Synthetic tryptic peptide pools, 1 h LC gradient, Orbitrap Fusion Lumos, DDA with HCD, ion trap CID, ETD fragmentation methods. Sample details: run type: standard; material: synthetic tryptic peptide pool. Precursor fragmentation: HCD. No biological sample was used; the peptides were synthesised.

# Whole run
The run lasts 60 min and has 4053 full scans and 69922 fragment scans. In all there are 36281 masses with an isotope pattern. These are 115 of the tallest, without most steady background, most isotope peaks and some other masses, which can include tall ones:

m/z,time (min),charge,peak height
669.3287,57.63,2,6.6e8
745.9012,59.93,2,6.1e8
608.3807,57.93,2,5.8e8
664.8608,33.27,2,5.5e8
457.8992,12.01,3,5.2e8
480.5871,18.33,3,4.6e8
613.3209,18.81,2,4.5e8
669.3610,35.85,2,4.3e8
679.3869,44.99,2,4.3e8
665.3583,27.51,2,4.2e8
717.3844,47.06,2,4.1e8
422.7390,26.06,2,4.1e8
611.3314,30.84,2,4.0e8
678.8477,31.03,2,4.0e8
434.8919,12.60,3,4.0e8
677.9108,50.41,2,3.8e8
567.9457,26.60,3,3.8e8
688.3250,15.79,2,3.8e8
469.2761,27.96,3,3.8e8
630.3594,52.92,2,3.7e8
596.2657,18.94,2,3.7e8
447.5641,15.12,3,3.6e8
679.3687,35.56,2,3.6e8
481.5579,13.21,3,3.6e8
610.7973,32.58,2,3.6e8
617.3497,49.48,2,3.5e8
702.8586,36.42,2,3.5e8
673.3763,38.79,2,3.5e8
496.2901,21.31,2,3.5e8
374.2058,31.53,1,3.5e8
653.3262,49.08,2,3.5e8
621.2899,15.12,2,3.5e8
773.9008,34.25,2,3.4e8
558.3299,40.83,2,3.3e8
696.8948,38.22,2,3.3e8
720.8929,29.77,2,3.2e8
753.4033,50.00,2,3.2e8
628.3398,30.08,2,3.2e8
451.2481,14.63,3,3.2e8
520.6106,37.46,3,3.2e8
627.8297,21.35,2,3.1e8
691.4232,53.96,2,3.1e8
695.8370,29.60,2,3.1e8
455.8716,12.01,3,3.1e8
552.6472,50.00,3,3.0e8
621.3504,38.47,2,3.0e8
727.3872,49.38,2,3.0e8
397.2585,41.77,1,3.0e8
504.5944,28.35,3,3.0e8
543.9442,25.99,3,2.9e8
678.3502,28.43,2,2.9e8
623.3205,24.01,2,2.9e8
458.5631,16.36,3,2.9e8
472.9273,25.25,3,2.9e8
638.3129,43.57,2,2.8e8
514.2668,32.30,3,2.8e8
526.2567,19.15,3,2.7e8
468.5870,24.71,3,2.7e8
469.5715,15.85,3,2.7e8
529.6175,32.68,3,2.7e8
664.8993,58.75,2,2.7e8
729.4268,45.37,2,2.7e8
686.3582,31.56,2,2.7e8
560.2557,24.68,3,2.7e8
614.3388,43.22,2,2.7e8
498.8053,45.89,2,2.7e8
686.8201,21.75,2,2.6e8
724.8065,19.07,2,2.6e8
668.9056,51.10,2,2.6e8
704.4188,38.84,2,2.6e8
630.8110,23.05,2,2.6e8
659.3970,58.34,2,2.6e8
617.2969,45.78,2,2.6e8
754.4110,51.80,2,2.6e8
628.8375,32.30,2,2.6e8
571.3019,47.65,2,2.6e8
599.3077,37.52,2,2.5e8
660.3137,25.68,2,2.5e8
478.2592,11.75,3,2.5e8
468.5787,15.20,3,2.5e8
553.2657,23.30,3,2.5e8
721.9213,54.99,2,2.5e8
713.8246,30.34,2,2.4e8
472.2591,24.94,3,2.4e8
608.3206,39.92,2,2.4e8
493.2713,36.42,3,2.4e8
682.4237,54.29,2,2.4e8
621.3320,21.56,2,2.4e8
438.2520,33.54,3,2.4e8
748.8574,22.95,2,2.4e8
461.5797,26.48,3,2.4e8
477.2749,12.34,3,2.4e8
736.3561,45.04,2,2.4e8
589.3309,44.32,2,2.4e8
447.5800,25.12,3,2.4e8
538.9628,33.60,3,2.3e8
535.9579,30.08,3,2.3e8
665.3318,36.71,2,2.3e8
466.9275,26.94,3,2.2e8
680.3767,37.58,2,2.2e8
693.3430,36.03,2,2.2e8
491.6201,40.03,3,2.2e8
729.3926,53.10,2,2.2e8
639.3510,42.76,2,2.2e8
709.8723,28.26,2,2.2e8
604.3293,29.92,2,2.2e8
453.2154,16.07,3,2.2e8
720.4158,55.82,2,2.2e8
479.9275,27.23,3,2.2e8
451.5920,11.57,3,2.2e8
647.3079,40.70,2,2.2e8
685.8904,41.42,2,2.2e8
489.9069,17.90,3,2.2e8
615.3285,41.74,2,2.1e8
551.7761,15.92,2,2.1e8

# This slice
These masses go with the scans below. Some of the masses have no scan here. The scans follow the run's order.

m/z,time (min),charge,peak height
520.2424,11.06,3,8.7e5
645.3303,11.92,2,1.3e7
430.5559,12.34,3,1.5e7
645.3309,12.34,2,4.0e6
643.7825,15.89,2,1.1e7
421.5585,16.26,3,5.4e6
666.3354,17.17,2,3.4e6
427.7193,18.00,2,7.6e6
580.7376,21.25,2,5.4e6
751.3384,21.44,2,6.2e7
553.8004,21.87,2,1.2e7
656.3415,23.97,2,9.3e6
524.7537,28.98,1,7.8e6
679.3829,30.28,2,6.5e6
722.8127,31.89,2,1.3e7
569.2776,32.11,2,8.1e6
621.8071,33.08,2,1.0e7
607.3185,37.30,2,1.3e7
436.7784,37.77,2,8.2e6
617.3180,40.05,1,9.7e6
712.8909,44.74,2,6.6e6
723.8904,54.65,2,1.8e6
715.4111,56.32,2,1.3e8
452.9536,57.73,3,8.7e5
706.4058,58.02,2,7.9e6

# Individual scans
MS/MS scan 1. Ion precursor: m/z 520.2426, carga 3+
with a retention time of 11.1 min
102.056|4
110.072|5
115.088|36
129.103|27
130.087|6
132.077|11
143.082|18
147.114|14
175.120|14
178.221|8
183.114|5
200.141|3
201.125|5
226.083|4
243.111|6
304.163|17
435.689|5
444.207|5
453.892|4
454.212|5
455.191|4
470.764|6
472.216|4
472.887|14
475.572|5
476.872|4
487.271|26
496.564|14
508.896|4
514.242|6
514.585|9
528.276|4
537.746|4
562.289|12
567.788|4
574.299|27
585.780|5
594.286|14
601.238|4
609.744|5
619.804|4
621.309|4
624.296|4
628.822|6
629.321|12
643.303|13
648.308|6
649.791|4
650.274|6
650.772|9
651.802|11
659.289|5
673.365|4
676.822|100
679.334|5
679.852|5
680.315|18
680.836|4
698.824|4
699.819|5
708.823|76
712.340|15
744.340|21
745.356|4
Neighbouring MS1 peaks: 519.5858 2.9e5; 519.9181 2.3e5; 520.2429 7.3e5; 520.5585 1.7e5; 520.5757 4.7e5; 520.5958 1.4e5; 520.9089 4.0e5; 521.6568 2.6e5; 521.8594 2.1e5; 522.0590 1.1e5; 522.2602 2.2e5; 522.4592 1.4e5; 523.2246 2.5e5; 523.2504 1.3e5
Fragment annotation: none made
Candidates: none found

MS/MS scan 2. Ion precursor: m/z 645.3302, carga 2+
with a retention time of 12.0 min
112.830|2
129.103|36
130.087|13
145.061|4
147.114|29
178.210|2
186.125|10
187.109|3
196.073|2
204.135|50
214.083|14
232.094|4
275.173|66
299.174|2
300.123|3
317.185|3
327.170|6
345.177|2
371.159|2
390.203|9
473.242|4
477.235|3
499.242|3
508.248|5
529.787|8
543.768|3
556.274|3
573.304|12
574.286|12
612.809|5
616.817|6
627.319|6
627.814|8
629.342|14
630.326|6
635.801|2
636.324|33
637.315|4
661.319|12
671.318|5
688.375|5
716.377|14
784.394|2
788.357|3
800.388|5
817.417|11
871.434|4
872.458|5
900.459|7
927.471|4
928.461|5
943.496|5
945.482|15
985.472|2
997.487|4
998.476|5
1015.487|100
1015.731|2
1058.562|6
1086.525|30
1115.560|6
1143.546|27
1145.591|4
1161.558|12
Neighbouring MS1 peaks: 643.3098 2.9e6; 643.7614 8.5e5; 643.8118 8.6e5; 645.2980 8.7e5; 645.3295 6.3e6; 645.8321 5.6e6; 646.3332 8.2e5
Fragment annotation: 147.11 y1, 204.14 y2, 275.17 y3, 390.20 y4, 477.24 y5, 574.29 y6, 661.32 y7, 817.42 y8, 945.48 y9, 1058.56 y10, 529.79 y10(2+), 1145.59 y11, 573.30 y11(2+), 616.82 y12(2+), 145.06 b2, 232.09 b3, 345.18 b4, 473.24 b5, 629.34 b6, 716.38 b7, 900.46 b9, 1015.49 b10, 508.25 b10(2+), 1086.53 b11, 543.77 b11(2+), 1143.55 b12, 129.10 y1-18, 130.09 y1-17, 186.13 y2-18, 187.11 y2-17, 556.27 y6-18, 800.39 y8-17, 927.47 y9-18, 928.46 y9-17, 214.08 b3-18, 327.17 b4-18, 997.49 b10-18, 499.24 b10-18(2+), 317.19 a4, 688.38 a7, 872.46 a9, 1115.56 a12, 636.32 parent-18(2+), 300.12 internal PSD, 371.16 internal PSDA, 998.48 b10-18 13C
Candidates:
- GSSLQRSPSDAGK, probability 99%

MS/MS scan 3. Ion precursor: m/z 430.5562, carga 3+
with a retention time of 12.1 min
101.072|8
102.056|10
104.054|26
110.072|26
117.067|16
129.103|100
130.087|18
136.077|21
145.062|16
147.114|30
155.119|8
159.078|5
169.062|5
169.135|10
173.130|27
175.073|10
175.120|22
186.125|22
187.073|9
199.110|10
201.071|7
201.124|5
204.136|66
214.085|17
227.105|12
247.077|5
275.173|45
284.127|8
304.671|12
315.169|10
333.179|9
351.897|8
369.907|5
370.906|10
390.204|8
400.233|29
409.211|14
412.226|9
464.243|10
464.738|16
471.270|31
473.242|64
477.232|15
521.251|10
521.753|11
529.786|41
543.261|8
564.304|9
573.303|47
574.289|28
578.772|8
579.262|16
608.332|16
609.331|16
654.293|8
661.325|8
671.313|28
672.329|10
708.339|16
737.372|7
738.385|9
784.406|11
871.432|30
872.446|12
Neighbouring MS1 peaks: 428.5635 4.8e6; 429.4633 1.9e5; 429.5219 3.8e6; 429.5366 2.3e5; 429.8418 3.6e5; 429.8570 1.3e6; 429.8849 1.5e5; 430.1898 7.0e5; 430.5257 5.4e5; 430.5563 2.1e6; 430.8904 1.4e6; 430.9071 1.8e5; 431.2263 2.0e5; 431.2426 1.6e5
The same neutral mass as scan 2, in a different charge state and at about the same time. Recurring here: that scan's y2, y3, y4, y5, y6, y7, y10(2+) and y11(2+).
Fragment annotation: 147.11 y1, 204.14 y2, 275.17 y3, 390.20 y4, 477.23 y5, 574.29 y6, 661.33 y7, 409.21 y8(2+), 529.79 y10(2+), 573.30 y11(2+), 145.06 b2, 473.24 b5, 315.17 b6(2+), 129.10 y1-18, 130.09 y1-17, 186.13 y2-18, 464.24 y9-18(2+), 464.74 y9-17(2+), 564.30 y11-18(2+), 214.09 b3-18, 117.07 a2, 159.08 internal DA-28, 173.13 internal SL-28, 175.07 internal SS, 187.07 internal DA, 201.12 internal SL, 101.07 immonium Q
Candidates:
- GSSLQRSPSDAGK, probability 99%

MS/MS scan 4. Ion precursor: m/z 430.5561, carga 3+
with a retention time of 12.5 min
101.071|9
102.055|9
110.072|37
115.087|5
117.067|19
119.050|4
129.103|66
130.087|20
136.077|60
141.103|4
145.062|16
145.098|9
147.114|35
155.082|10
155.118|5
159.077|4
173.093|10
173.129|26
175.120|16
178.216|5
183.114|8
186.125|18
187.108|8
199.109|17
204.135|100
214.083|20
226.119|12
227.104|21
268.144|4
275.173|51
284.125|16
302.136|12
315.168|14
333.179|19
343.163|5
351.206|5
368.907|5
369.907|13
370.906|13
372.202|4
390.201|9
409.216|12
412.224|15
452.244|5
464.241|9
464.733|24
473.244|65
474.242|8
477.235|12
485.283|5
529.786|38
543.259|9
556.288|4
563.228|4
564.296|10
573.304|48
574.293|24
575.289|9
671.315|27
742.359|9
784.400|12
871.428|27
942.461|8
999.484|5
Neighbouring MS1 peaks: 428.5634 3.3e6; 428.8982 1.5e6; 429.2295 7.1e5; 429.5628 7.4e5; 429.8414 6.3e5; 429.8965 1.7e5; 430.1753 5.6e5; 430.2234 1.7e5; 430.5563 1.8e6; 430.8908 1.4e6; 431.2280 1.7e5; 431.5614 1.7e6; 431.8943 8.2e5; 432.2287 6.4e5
Same precursor as scan 3 and at about the same time. Recurring here: that scan's y2, y3, y4, y5, y6, y8(2+), y10(2+) and y11(2+).
Fragment annotation: 147.11 y1, 204.14 y2, 275.17 y3, 390.20 y4, 477.24 y5, 574.29 y6, 409.22 y8(2+), 529.79 y10(2+), 573.30 y11(2+), 145.06 b2, 473.24 b5, 129.10 y1-18, 130.09 y1-17, 186.13 y2-18, 187.11 y2-17, 464.24 y9-18(2+), 464.73 y9-17(2+), 564.30 y11-18(2+), 214.08 b3-18, 117.07 a2, 372.20 internal QRS, 485.28 internal SLQR, 101.07 immonium Q, 474.24 b5 13C, 575.29 y6 13C
Candidates:
- GSSLQRSPSDAGK, probability 99%

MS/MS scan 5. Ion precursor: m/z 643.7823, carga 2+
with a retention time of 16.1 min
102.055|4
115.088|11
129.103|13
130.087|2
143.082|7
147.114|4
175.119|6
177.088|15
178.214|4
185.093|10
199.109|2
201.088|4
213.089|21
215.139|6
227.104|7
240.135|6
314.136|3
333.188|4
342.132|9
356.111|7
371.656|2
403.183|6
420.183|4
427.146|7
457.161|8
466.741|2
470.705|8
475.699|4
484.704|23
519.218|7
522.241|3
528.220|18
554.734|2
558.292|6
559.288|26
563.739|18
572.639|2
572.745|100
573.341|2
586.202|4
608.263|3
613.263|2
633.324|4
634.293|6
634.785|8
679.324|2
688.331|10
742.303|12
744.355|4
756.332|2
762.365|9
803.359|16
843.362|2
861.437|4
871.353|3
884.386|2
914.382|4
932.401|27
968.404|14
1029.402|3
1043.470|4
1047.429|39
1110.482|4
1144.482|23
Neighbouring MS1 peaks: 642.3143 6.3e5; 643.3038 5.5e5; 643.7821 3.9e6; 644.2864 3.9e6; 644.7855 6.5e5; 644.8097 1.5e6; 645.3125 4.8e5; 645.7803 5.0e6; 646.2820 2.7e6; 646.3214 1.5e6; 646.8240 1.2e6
Fragment annotation: 177.09 y2, 403.18 y4, 688.33 y6, 803.36 y7, 932.40 y8, 1047.43 y9, 1144.48 y10, 572.75 y10(2+), 608.26 y11(2+), 143.08 b2, 240.14 b3, 884.39 b8, 1110.48 b10, 914.38 y8-18, 563.74 y10-18(2+), 115.09 a2, 185.09 internal PD-28, 199.11 internal EP-28, 213.09 internal PD, 227.10 internal EP, 314.14 internal PES, 342.13 internal PDE, 457.16 internal PDED, 613.26 internal PDEDR, 742.30 internal PDEDRE, 102.06 immonium E
Candidates:
- AAPDEDREPESA, probability 99%

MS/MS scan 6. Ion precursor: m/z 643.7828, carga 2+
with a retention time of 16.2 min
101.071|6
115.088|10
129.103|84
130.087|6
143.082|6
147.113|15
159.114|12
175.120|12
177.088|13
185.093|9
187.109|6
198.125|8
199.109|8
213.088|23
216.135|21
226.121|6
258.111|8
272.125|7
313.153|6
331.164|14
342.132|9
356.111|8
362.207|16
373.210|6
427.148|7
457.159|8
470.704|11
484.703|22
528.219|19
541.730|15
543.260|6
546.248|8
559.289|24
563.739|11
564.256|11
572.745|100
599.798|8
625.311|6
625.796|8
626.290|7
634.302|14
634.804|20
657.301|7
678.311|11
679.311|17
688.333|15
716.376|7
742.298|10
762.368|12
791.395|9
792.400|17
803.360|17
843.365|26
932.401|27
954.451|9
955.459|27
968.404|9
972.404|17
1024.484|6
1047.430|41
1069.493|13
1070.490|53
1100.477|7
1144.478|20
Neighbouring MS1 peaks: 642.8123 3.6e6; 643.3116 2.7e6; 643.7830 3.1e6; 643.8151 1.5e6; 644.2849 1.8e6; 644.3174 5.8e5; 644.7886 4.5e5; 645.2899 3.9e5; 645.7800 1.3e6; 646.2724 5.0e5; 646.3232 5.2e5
Same precursor as scan 5 and at about the same time. The peaks in common include scan 5's b2, y2, y6, y7, y8, y9, y10 and y10(2+).
Fragment annotation: 177.09 y2, 688.33 y6, 803.36 y7, 932.40 y8, 1047.43 y9, 1144.48 y10, 572.75 y10(2+), 143.08 b2, 563.74 y10-18(2+), 115.09 a2, 342.13 internal PDE, 457.16 internal PDED, 742.30 internal PDEDRE
Candidates:
- AAPDEDREPESA, probability 98%

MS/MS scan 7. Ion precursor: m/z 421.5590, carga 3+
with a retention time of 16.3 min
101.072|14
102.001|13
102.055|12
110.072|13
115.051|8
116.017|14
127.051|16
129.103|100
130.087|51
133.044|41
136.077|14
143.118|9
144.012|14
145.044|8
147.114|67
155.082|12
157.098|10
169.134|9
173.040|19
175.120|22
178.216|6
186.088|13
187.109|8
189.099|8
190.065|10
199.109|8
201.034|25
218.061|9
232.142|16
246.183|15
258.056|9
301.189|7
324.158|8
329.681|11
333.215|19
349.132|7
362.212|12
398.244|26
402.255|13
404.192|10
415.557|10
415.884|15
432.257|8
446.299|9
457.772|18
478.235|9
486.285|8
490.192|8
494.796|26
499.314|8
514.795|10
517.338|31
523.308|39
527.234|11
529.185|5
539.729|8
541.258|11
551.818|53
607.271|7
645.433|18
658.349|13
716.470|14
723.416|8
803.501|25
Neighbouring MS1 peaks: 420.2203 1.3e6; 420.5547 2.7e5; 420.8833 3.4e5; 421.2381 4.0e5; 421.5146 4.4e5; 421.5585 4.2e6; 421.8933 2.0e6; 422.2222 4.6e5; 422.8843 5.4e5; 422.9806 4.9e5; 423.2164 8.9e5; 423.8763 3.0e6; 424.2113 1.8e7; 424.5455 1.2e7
Fragment annotation: 147.11 y1, 246.18 y2, 333.22 y3, 446.30 y4, 517.34 y5, 645.43 y6, 716.47 y7, 803.50 y8, 402.26 y8(2+), 494.80 y10(2+), 523.31 y11(2+), 551.82 y12(2+), 218.06 b2, 129.10 y1-18, 130.09 y1-17, 457.77 y9-17(2+), 486.29 y10-17(2+), 514.80 y11-17(2+), 529.19 b6-18, 133.04 a1, 190.07 a2, 415.56 parent-18(3+), 415.88 parent-17(3+), 115.05 internal GG, 186.09 internal GQ, 187.11 internal SV, 101.07 immonium Q
Candidates:
- C(cam)GGGQSAKALSVK, probability 99%

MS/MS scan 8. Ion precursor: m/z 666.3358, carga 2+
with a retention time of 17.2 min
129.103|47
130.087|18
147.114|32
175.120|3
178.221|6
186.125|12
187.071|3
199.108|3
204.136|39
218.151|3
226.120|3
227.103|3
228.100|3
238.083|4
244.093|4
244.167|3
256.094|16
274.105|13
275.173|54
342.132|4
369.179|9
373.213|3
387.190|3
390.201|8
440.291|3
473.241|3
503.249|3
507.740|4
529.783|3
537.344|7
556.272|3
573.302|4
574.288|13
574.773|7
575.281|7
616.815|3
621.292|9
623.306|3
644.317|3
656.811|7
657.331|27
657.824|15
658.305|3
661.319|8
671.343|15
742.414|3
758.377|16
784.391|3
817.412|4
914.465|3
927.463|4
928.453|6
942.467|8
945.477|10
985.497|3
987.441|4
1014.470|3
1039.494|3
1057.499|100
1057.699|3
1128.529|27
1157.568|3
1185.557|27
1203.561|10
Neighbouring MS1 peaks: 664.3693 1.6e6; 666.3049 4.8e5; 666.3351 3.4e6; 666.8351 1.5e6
Against scan 3, the neutral mass is about 42.01 Da heavier. Recurring here: scan 3's y1, y2, y3, y4, y6, y7, y10(2+) and y11(2+). Shifted by that mass: that scan's b2 to 187.07.
Fragment annotation: 147.11 y1, 204.14 y2, 275.17 y3, 390.20 y4, 574.29 y6, 661.32 y7, 817.41 y8, 945.48 y9, 473.24 y9(2+), 529.78 y10(2+), 573.30 y11(2+), 616.82 y12(2+), 187.07 b2, 274.11 b3, 387.19 b4, 671.34 b6, 758.38 b7, 942.47 b9, 1057.50 b10, 1128.53 b11, 1185.56 b12, 129.10 y1-18, 130.09 y1-17, 186.13 y2-18, 556.27 y6-18, 927.46 y9-18, 928.45 y9-17, 256.09 b3-18, 369.18 b4-18, 1039.49 b10-18, 914.47 a9, 1157.57 a12, 657.33 parent-18(2+), 657.82 parent-17(2+), 244.09 internal DAG, 575.28 y6 13C
Candidates:
- (ac)-GSSLQRSPSDAGK, probability 90%

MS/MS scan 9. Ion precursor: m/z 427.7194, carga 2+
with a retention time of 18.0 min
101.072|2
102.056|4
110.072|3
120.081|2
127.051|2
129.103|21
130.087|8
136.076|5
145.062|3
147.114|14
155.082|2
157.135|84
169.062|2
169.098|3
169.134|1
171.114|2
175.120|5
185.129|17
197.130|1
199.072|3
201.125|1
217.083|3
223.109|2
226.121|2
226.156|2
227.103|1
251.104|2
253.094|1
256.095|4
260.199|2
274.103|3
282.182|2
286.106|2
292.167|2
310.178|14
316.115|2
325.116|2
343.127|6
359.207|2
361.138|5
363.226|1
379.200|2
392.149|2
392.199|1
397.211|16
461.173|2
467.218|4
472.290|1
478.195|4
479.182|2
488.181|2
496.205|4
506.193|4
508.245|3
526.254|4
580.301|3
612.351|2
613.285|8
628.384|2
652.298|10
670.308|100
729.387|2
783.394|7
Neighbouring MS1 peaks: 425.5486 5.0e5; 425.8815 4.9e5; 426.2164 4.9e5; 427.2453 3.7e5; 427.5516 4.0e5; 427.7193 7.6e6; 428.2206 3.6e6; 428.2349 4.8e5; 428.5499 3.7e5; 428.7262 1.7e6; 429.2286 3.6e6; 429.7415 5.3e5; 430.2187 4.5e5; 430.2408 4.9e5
Fragment annotation: 147.11 y1, 310.18 y2, 397.21 y3, 526.25 y4, 613.29 y5, 670.31 y6, 783.39 y7, 392.20 y7(2+), 185.13 b2, 129.10 y1-18, 130.09 y1-17, 292.17 y2-18, 379.20 y3-18, 508.25 y4-18, 652.30 y6-18, 157.14 a2, 127.05 internal GS-18, 145.06 internal GS, 171.11 internal LG, 199.07 internal SE-18, 217.08 internal SE, 223.11 internal SY-28, 251.10 internal SY, 256.10 internal GSE-18, 274.10 internal GSE, 361.14 internal GSES, 102.06 immonium E, 136.08 immonium Y
Candidates:
- ALGSESYK, probability 99%

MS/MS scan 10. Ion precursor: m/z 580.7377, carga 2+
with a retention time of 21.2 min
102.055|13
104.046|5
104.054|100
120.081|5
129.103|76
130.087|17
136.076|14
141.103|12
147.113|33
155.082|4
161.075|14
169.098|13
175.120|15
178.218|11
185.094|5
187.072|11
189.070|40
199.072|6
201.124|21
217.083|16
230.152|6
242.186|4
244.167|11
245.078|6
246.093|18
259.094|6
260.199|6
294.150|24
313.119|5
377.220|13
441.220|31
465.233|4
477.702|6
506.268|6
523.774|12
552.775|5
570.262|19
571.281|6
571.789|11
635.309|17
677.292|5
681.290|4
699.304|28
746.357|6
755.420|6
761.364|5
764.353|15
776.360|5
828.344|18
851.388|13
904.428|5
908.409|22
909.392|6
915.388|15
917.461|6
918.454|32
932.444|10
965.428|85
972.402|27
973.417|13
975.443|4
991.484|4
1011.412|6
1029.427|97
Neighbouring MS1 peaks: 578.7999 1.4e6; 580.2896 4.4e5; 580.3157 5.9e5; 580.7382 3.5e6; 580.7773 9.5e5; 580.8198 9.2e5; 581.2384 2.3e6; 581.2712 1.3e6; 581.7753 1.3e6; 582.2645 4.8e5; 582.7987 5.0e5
Fragment annotation: 147.11 y1, 294.15 y2, 441.22 y3, 570.26 y4, 699.30 y5, 828.34 y6, 915.39 y7, 972.40 y8, 1029.43 y9, 189.07 b2, 246.09 b3, 129.10 y1-18, 130.09 y1-17, 230.15 y2-64, 377.22 y3-64, 506.27 y4-64, 635.31 y5-64, 681.29 y5-18, 764.35 y6-64, 851.39 y7-64, 908.41 y8-64, 477.70 y8-18(2+), 965.43 y9-64, 1011.41 y9-18, 161.08 a2, 199.07 internal SE-18, 217.08 internal SE, 259.09 internal EE, 102.06 immonium E, 104.05 immonium M, 120.08 immonium F, 973.42 y8 13C
Candidates:
- MGGSEEEFM(ox)K, probability 99%

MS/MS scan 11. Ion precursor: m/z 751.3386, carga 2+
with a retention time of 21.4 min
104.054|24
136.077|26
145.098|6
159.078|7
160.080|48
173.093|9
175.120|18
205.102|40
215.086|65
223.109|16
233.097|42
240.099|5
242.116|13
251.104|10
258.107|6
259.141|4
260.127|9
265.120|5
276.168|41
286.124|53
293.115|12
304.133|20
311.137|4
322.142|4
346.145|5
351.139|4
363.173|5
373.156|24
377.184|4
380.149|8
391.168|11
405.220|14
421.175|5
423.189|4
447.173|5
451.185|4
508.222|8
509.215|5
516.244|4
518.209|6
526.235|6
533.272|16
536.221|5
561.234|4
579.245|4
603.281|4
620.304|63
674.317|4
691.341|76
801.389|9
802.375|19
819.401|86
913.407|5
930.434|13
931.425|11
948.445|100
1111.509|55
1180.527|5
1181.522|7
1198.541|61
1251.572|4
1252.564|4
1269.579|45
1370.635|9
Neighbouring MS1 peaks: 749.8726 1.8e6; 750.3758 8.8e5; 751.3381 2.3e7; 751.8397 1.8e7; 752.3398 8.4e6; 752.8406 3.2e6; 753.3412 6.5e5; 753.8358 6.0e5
Fragment annotation: 175.12 y1, 276.17 y2, 533.27 y4, 620.30 y5, 691.34 y6, 819.40 y7, 948.45 y8, 1111.51 y9, 1198.54 y10, 1269.58 y11, 1370.64 y12, 233.10 b2, 304.13 b3, 391.17 b4, 259.14 y2-17, 516.24 y4-17, 603.28 y5-17, 674.32 y6-17, 801.39 y7-18, 802.38 y7-17, 930.43 y8-18, 931.43 y8-17, 1180.53 y10-18, 1181.52 y10-17, 1251.57 y11-18, 215.09 b2-18, 286.12 b3-18, 373.16 b4-18, 536.22 b5-18, 205.10 a2, 363.17 a4, 145.10 internal TA-28, 159.08 internal AS, 173.09 internal TA, 223.11 internal SY-28, 240.10 internal EQ-18, 242.12 internal TAS-18, 251.10 internal SY, 258.11 internal EQ, 260.13 internal TAS, 265.12 internal YE-28, 293.12 internal YE, 322.14 internal ASY, 380.15 internal SYE, 421.18 internal YEQ, 423.19 internal TASY, 451.19 internal ASYE, 104.05 immonium M, 136.08 immonium Y, 1252.56 y11-18 13C
Candidates:
- MTASYEQASQETR, probability 99%

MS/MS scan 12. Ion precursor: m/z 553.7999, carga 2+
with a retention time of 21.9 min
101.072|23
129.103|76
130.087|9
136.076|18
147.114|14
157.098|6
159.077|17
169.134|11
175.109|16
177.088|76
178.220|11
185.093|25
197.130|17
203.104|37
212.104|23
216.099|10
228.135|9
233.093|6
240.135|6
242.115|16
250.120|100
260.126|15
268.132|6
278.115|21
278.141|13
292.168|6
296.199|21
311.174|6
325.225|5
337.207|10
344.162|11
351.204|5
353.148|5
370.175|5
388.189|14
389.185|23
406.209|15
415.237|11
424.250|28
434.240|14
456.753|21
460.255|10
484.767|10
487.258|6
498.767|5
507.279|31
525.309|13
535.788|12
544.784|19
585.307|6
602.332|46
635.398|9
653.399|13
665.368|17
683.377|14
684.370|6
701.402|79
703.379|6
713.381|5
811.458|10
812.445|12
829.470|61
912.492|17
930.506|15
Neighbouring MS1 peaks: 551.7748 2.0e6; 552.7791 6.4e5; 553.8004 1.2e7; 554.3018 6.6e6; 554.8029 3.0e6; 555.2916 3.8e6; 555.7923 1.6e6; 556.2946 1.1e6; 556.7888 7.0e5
Fragment annotation: 177.09 y2, 278.14 y3, 278.12 b2, 406.21 b3, 602.33 b5, 701.40 b6, 351.20 b6(2+), 829.47 b7, 415.24 b7(2+), 930.51 b8, 159.08 y2-18, 260.13 y3-18, 388.19 y4-18, 487.26 y5-18, 389.19 b3-17, 585.31 b5-17, 684.37 b6-17, 811.46 b7-18, 812.45 b7-17, 912.49 b8-18, 456.75 b8-18(2+), 507.28 b9-18(2+), 250.12 a2, 544.78 parent-18(2+), 169.13 internal PV-28, 175.11 internal TT-28, 185.09 internal TT-18, 197.13 internal PV, 203.10 internal TT, 228.14 internal VQ, 292.17 internal YK, 296.20 internal PVV, 325.23 internal KPV, 525.31 internal PVVQT, 101.07 immonium Q, 136.08 immonium Y
Candidates:
- NYKPVVQTTG, probability 99%

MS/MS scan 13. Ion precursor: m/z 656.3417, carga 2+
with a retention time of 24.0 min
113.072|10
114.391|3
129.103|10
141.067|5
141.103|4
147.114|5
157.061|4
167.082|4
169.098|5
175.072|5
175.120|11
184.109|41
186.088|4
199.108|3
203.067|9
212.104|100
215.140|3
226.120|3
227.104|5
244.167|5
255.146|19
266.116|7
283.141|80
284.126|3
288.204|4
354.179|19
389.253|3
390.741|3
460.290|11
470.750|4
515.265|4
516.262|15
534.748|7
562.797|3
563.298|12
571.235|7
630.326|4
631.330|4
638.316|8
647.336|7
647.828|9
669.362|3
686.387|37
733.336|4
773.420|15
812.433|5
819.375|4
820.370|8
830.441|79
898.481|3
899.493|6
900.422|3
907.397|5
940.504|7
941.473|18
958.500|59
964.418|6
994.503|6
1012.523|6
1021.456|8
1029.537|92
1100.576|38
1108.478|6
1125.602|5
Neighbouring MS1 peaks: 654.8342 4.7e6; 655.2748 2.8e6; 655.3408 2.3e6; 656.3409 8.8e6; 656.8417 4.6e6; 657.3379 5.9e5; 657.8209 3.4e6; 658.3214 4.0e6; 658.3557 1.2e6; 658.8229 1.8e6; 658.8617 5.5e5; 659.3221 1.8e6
Fragment annotation: 175.12 y1, 288.20 y2, 389.25 y3, 460.29 y4, 686.39 y6, 773.42 y7, 830.44 y8, 958.50 y9, 1029.54 y10, 1100.58 y11, 141.07 b1, 212.10 b2, 283.14 b3, 354.18 b4, 669.36 y6-17, 812.43 y8-18, 941.47 y9-17, 470.75 y9-18(2+), 266.12 b3-17, 113.07 a1, 184.11 a2, 255.15 a3, 647.34 parent-18(2+), 647.83 parent-17(2+), 186.09 internal QG, 199.11 internal PE-28, 215.14 internal TL, 227.10 internal PE
Candidates:
- (+26)-NAAAQGSPEATLR, probability 90%

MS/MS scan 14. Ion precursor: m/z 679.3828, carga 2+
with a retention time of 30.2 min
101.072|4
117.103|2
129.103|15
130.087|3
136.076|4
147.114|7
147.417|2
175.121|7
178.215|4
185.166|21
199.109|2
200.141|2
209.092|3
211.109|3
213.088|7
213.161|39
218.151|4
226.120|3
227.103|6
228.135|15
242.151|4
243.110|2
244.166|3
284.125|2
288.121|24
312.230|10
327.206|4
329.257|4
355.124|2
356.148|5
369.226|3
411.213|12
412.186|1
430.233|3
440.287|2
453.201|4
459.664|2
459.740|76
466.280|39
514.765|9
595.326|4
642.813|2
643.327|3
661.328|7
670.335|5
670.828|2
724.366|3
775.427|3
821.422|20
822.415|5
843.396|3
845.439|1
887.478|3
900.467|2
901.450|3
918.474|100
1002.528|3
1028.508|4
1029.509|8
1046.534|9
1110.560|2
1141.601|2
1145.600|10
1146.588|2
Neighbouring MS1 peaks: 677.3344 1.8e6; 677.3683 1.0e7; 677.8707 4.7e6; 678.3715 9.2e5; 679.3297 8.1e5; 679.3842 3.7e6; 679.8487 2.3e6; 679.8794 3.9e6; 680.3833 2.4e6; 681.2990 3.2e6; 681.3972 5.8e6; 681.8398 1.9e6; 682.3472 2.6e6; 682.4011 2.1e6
Fragment annotation: 369.23 y3, 466.28 y4, 595.33 y5, 724.37 y6, 821.42 y7, 411.21 y7(2+), 918.47 y8, 459.74 y8(2+), 1046.53 y9, 213.16 b2, 312.23 b3, 440.29 b4, 900.47 y8-18, 901.45 y8-17, 1029.51 y9-17, 514.77 y9-18(2+), 185.17 a2, 199.11 internal PE-28, 200.14 internal VQ-28, 209.09 internal PE-18, 226.12 internal QP, 227.10 internal PE, 228.14 internal VQ, 327.21 internal VVQ, 356.15 internal PEE, 453.20 internal PPEE, 101.07 immonium Q, 822.42 y7 13C
Candidates:
- IVVQPPEEPRPP, probability 99%

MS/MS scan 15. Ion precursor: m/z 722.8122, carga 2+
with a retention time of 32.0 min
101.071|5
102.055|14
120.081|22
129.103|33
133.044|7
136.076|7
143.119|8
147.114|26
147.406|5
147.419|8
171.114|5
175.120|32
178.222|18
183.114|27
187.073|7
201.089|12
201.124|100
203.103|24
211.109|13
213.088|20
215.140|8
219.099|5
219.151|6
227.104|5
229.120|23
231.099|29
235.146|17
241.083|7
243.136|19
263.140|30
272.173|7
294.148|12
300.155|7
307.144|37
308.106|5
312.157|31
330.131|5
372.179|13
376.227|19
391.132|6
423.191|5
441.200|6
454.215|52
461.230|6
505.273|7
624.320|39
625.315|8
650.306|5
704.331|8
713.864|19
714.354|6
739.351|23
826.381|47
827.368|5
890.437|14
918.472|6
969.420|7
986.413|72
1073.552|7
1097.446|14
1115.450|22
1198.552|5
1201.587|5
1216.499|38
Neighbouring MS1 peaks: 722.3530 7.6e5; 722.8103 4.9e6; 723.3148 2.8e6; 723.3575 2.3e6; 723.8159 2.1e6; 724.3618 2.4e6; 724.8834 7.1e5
Fragment annotation: 147.11 y1, 307.14 y2, 454.22 y3, 624.32 y5, 739.35 y6, 826.38 y7, 986.41 y8, 1115.45 y9, 1216.50 y10, 229.12 b2, 129.10 y1-18, 1097.45 y9-18, 211.11 b2-18, 312.16 b3-18, 441.20 b4-18, 102.06 a1, 201.12 a2, 143.12 internal GL-28, 171.11 internal GL, 203.10 internal TE-28, 213.09 internal TE-18, 231.10 internal TE, 308.11 internal FC(cam), 391.13 internal TEC(cam), 120.08 immonium F, 133.04 immonium C(cam), 625.32 y5 13C
Candidates:
- EVTEC(cam)SDGLFC(cam)K, probability 99%

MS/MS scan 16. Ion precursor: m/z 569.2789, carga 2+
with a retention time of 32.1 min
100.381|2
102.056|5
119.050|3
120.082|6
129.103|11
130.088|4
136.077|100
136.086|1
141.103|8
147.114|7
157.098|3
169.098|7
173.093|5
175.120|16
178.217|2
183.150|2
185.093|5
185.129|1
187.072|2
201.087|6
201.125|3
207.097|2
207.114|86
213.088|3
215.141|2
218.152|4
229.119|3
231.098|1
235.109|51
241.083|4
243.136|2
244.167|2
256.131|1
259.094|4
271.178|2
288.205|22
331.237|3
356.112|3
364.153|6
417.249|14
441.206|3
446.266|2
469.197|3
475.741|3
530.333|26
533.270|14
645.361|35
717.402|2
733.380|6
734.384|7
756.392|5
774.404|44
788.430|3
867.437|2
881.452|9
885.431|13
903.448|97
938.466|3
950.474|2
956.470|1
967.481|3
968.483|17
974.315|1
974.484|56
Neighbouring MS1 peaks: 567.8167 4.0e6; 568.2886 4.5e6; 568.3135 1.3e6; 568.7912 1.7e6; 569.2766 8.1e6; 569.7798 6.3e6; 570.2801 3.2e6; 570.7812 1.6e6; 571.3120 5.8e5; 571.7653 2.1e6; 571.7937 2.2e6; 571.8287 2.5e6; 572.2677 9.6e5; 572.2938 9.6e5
Fragment annotation: 175.12 y1, 288.21 y2, 417.25 y3, 530.33 y4, 645.36 y5, 774.40 y6, 903.45 y7, 974.48 y8, 235.11 b2, 364.15 b3, 271.18 y2-17, 756.39 y6-18, 885.43 y7-18, 956.47 y8-18, 207.11 a2, 173.09 internal AE-28, 201.09 internal AE, 201.13 internal DL-28, 215.14 internal LE-28, 229.12 internal DL, 231.10 internal EE-28, 241.08 internal EE-18, 243.14 internal LE, 259.09 internal EE, 102.06 immonium E, 136.08 immonium Y
Candidates:
- YAEEDLELR, probability 99%

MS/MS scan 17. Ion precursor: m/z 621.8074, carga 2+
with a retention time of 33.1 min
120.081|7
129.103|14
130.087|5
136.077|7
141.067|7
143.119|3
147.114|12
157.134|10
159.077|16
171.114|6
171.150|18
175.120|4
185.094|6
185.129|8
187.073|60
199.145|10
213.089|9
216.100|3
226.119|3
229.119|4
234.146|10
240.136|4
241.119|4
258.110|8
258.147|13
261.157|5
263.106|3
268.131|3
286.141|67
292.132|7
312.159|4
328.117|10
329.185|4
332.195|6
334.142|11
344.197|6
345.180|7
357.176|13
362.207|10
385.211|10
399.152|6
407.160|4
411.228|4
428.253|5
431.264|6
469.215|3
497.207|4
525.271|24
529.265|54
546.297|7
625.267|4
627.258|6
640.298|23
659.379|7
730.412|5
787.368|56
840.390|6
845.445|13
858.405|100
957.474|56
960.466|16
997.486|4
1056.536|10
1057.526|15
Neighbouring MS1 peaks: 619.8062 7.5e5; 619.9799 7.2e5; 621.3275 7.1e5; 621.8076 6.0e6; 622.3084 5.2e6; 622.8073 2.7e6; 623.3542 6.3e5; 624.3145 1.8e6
Fragment annotation: 147.11 y1, 234.15 y2, 362.21 y3, 525.27 y4, 640.30 y5, 787.37 y6, 858.41 y7, 957.47 y8, 1056.54 y9, 187.07 b2, 286.14 b3, 385.21 b4, 129.10 y1-18, 130.09 y1-17, 344.20 y3-18, 345.18 y3-17, 840.39 y7-18, 268.13 b3-18, 159.08 a2, 258.15 a3, 143.12 internal VA-28, 171.11 internal VA, 171.15 internal VV-28, 199.15 internal VV, 216.10 internal QS, 229.12 internal EV, 263.11 internal FD, 292.13 internal YQ, 334.14 internal AFD, 407.16 internal DYQ, 497.21 internal AFDY, 120.08 immonium F, 136.08 immonium Y
Candidates:
- GEVVAFDYQSK, probability 99%

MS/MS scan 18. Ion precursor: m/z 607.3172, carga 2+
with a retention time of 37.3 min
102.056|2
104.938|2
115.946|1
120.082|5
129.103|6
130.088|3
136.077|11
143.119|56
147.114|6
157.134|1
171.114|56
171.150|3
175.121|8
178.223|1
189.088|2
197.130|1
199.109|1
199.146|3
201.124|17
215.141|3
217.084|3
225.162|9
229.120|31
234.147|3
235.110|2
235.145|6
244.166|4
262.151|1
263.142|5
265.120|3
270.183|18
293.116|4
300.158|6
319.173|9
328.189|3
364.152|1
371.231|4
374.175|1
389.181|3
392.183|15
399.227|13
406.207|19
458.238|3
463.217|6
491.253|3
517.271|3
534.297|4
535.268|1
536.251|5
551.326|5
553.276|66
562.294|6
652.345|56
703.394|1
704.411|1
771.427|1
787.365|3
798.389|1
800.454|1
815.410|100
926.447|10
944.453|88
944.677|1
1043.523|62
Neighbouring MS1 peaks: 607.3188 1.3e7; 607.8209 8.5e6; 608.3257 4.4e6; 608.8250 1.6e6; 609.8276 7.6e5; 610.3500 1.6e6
Fragment annotation: 175.12 y1, 262.15 y2, 319.17 y3, 406.21 y4, 553.28 y5, 652.35 y6, 815.41 y7, 944.45 y8, 1043.52 y9, 171.11 b2, 270.18 b3, 399.23 b4, 562.29 b5, 389.18 y4-17, 535.27 y5-18, 536.25 y5-17, 798.39 y7-17, 926.45 y8-18, 143.12 a2, 371.23 a4, 534.30 a5, 171.15 internal VV-28, 199.15 internal VV, 201.12 internal VE-28, 229.12 internal VE, 235.11 internal FS, 235.15 internal YV-28, 263.14 internal YV, 265.12 internal EY-28, 293.12 internal EY, 328.19 internal VVE, 374.18 internal VEY-18, 392.18 internal VEY, 491.25 internal VVEY, 102.06 immonium E, 120.08 immonium F, 136.08 immonium Y
Candidates:
- AVVEYVFSGSR, probability 99%

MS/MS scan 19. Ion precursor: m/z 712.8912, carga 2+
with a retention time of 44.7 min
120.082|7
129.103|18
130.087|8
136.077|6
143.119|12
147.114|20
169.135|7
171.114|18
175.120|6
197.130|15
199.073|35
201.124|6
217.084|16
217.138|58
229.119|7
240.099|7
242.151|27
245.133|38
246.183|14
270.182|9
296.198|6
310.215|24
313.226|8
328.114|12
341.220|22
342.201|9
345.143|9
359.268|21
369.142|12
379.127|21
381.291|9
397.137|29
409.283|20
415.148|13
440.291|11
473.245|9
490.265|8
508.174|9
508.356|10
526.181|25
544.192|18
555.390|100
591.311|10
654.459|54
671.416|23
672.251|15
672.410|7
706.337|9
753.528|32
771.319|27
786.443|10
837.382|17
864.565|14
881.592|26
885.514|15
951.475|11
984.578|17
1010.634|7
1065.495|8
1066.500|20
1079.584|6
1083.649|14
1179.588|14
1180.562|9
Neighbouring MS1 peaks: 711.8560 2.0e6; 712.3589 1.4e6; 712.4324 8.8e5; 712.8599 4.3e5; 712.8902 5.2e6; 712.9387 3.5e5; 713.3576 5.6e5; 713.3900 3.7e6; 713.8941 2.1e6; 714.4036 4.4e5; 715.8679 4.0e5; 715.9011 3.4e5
Fragment annotation: 147.11 y1, 246.18 y2, 359.27 y3, 555.39 y5, 654.46 y6, 753.53 y7, 881.59 y8, 1010.63 y9, 415.15 b4, 544.19 b5, 672.25 b6, 771.32 b7, 1179.59 b11, 129.10 y1-18, 130.09 y1-17, 864.57 y8-17, 328.11 b3-18, 397.14 b4-18, 526.18 b5-18, 217.08 a2, 169.14 internal VP-28, 197.13 internal VP, 199.07 internal S(-h2o)E, 296.20 internal VVP, 310.22 internal PVL, 409.28 internal VPVL
Candidates:
- EDTS(-h2o)EQVVPVLVK, probability 30%
- ED(-h2o)TSEQVVPVLVK, probability 30%
- EDT(-h2o)SEQVVPVLVK, probability 15%
- E(-h2o)DTSEQVVPVLVK, probability 15%
Same sequence; the site is what is uncertain.

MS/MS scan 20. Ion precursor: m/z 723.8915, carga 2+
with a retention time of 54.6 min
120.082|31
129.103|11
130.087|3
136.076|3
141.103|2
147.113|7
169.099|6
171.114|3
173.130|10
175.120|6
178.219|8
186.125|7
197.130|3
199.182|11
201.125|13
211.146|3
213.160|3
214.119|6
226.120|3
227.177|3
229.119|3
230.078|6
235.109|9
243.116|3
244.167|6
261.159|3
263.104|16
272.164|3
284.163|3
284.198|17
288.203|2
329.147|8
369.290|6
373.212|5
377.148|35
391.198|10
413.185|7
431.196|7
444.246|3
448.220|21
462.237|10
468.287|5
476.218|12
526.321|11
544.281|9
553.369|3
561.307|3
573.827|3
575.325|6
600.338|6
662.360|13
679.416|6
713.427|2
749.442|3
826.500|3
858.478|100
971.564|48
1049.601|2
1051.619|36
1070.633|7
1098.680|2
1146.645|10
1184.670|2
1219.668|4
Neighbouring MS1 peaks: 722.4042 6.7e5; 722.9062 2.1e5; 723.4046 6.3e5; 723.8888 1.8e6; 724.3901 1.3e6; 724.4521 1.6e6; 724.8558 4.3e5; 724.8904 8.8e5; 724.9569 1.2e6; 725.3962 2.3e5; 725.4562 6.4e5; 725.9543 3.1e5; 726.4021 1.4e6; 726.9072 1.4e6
Fragment annotation: 147.11 y1, 391.20 y3, 462.24 y4, 575.33 y5, 662.36 y6, 858.48 y8, 971.56 y9, 1070.63 y10, 1184.67 y11, 263.10 b2, 377.15 b3, 476.22 b4, 129.10 y1-18, 130.09 y1-17, 226.12 y2-18, 235.11 a2, 448.22 a4, 173.13 internal SL-28, 186.13 internal NV-28, 197.13 internal PV, 201.13 internal SL, 211.15 internal LP, 213.16 internal VL, 214.12 internal NV, 230.08 internal DN, 272.16 internal SLA, 284.16 internal PVS, 329.15 internal DNV, 468.29 internal PVSLA, 120.08 immonium F
Candidates:
- FDNVLPVSLAFD(-h2o)K, probability 90%

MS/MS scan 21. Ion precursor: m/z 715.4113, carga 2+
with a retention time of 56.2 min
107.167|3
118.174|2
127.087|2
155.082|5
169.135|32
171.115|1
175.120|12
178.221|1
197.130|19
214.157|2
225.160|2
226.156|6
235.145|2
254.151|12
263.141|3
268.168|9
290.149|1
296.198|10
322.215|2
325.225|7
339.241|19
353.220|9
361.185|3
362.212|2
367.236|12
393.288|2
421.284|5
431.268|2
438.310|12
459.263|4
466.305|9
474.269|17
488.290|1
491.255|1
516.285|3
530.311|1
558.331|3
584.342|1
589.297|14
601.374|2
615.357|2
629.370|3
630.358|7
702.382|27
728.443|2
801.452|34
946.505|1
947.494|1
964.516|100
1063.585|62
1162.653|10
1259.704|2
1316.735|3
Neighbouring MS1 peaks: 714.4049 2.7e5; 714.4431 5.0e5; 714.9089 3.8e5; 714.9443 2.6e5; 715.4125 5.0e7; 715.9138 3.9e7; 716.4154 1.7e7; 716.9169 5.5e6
Fragment annotation: 175.12 y1, 290.15 y2, 361.19 y3, 474.27 y4, 589.30 y5, 702.38 y6, 801.45 y7, 964.52 y8, 1063.59 y9, 1162.65 y10, 1259.70 y11, 630.36 y11(2+), 1316.74 y12, 171.12 b2, 268.17 b3, 367.24 b4, 466.31 b5, 629.37 b6, 728.44 b7, 946.51 y8-18, 947.49 y8-17, 339.24 a4, 438.31 a5, 601.37 a6, 127.09 internal GP-28, 155.08 internal GP, 169.14 internal PV-28, 197.13 internal PV, 235.15 internal VY-28, 254.15 internal GPV, 263.14 internal VY, 296.20 internal PVV, 353.22 internal GPVV, 362.21 internal VVY, 459.26 internal PVVY, 491.26 internal YVLD, 558.33 internal PVVYV
Candidates:
- LGPVVYVLDLADR, probability 99%

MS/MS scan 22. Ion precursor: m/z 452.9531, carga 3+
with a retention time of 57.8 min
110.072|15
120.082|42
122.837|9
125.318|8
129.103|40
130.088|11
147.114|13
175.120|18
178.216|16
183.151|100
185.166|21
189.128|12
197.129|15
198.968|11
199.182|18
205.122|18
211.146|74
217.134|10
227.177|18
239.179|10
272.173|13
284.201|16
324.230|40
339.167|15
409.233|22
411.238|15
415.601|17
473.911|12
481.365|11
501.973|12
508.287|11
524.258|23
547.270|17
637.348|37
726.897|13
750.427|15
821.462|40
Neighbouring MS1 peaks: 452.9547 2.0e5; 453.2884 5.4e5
Fragment annotation: 175.12 y1, 272.17 y2, 409.23 y3, 205.12 y3(2+), 524.26 y4, 637.35 y5, 750.43 y6, 821.46 y7, 411.24 y7(2+), 211.15 b2, 324.23 b3, 183.15 a2, 199.18 internal LL-28, 227.18 internal LL, 284.20 internal LVA, 110.07 immonium H
Candidates:
- LPLLVALLDHPR, probability 99%

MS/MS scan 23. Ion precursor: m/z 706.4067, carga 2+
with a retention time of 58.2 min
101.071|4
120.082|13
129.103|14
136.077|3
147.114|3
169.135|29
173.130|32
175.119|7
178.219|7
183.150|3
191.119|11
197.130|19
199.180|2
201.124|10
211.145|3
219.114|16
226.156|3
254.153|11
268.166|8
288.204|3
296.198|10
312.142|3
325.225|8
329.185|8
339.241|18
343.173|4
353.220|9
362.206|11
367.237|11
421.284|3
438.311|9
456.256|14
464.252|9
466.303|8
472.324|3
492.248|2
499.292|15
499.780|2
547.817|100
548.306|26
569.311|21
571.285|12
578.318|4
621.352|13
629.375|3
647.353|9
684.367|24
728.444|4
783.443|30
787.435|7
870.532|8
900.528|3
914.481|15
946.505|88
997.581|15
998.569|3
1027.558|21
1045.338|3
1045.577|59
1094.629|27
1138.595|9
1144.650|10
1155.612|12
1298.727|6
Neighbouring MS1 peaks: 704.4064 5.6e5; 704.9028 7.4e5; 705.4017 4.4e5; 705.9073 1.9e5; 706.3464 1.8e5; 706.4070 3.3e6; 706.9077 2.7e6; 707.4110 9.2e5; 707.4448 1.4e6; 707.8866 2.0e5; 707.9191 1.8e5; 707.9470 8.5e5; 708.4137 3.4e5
Compared with scan 21, the neutral mass is about 18.01 Da lighter. Shared peaks include scan 21's b3, b4, b5, b6, b7 and y1. Moved by the same mass: scan 21's y3 to 343.17, y4 to 456.26, y5 to 571.29, y6 to 684.37, y7 to 783.44.
Fragment annotation: 175.12 y1, 343.17 y3, 456.26 y4, 571.29 y5, 684.37 y6, 783.44 y7, 946.51 y8, 1045.58 y9, 1144.65 y10, 621.35 y11(2+), 1298.73 y12, 268.17 b3, 367.24 b4, 466.30 b5, 629.38 b6, 728.44 b7, 1027.56 y9-18, 339.24 a4, 438.31 a5, 254.15 internal GPV, 296.20 internal PVV, 353.22 internal GPVV, 362.21 internal VVY, 136.08 immonium Y
Candidates:
- LGPVVYVLDLAD(-h2o)R, probability 85%

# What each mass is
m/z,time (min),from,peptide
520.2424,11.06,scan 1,unlabelled
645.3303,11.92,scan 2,GSSLQRSPSDAGK
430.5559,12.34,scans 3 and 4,GSSLQRSPSDAGK
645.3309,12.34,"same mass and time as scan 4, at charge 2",GSSLQRSPSDAGK
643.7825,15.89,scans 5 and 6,AAPDEDREPESA
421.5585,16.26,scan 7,C(cam)GGGQSAKALSVK
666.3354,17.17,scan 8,(ac)-GSSLQRSPSDAGK
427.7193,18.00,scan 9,ALGSESYK
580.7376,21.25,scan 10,MGGSEEEFM(ox)K
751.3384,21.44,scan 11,MTASYEQASQETR
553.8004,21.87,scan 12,NYKPVVQTTG
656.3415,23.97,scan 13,(+26)-NAAAQGSPEATLR
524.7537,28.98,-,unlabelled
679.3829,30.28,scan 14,IVVQPPEEPRPP
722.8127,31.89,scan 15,EVTEC(cam)SDGLFC(cam)K
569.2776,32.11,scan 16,YAEEDLELR
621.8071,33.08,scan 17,GEVVAFDYQSK
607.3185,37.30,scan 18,AVVEYVFSGSR
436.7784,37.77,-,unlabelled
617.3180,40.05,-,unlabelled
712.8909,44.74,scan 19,EDTS(-h2o)EQVVPVLVK (site uncertain)
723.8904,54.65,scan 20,FDNVLPVSLAFD(-h2o)K
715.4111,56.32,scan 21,LGPVVYVLDLADR
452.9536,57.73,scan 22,LPLLVALLDHPR
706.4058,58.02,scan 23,LGPVVYVLDLAD(-h2o)R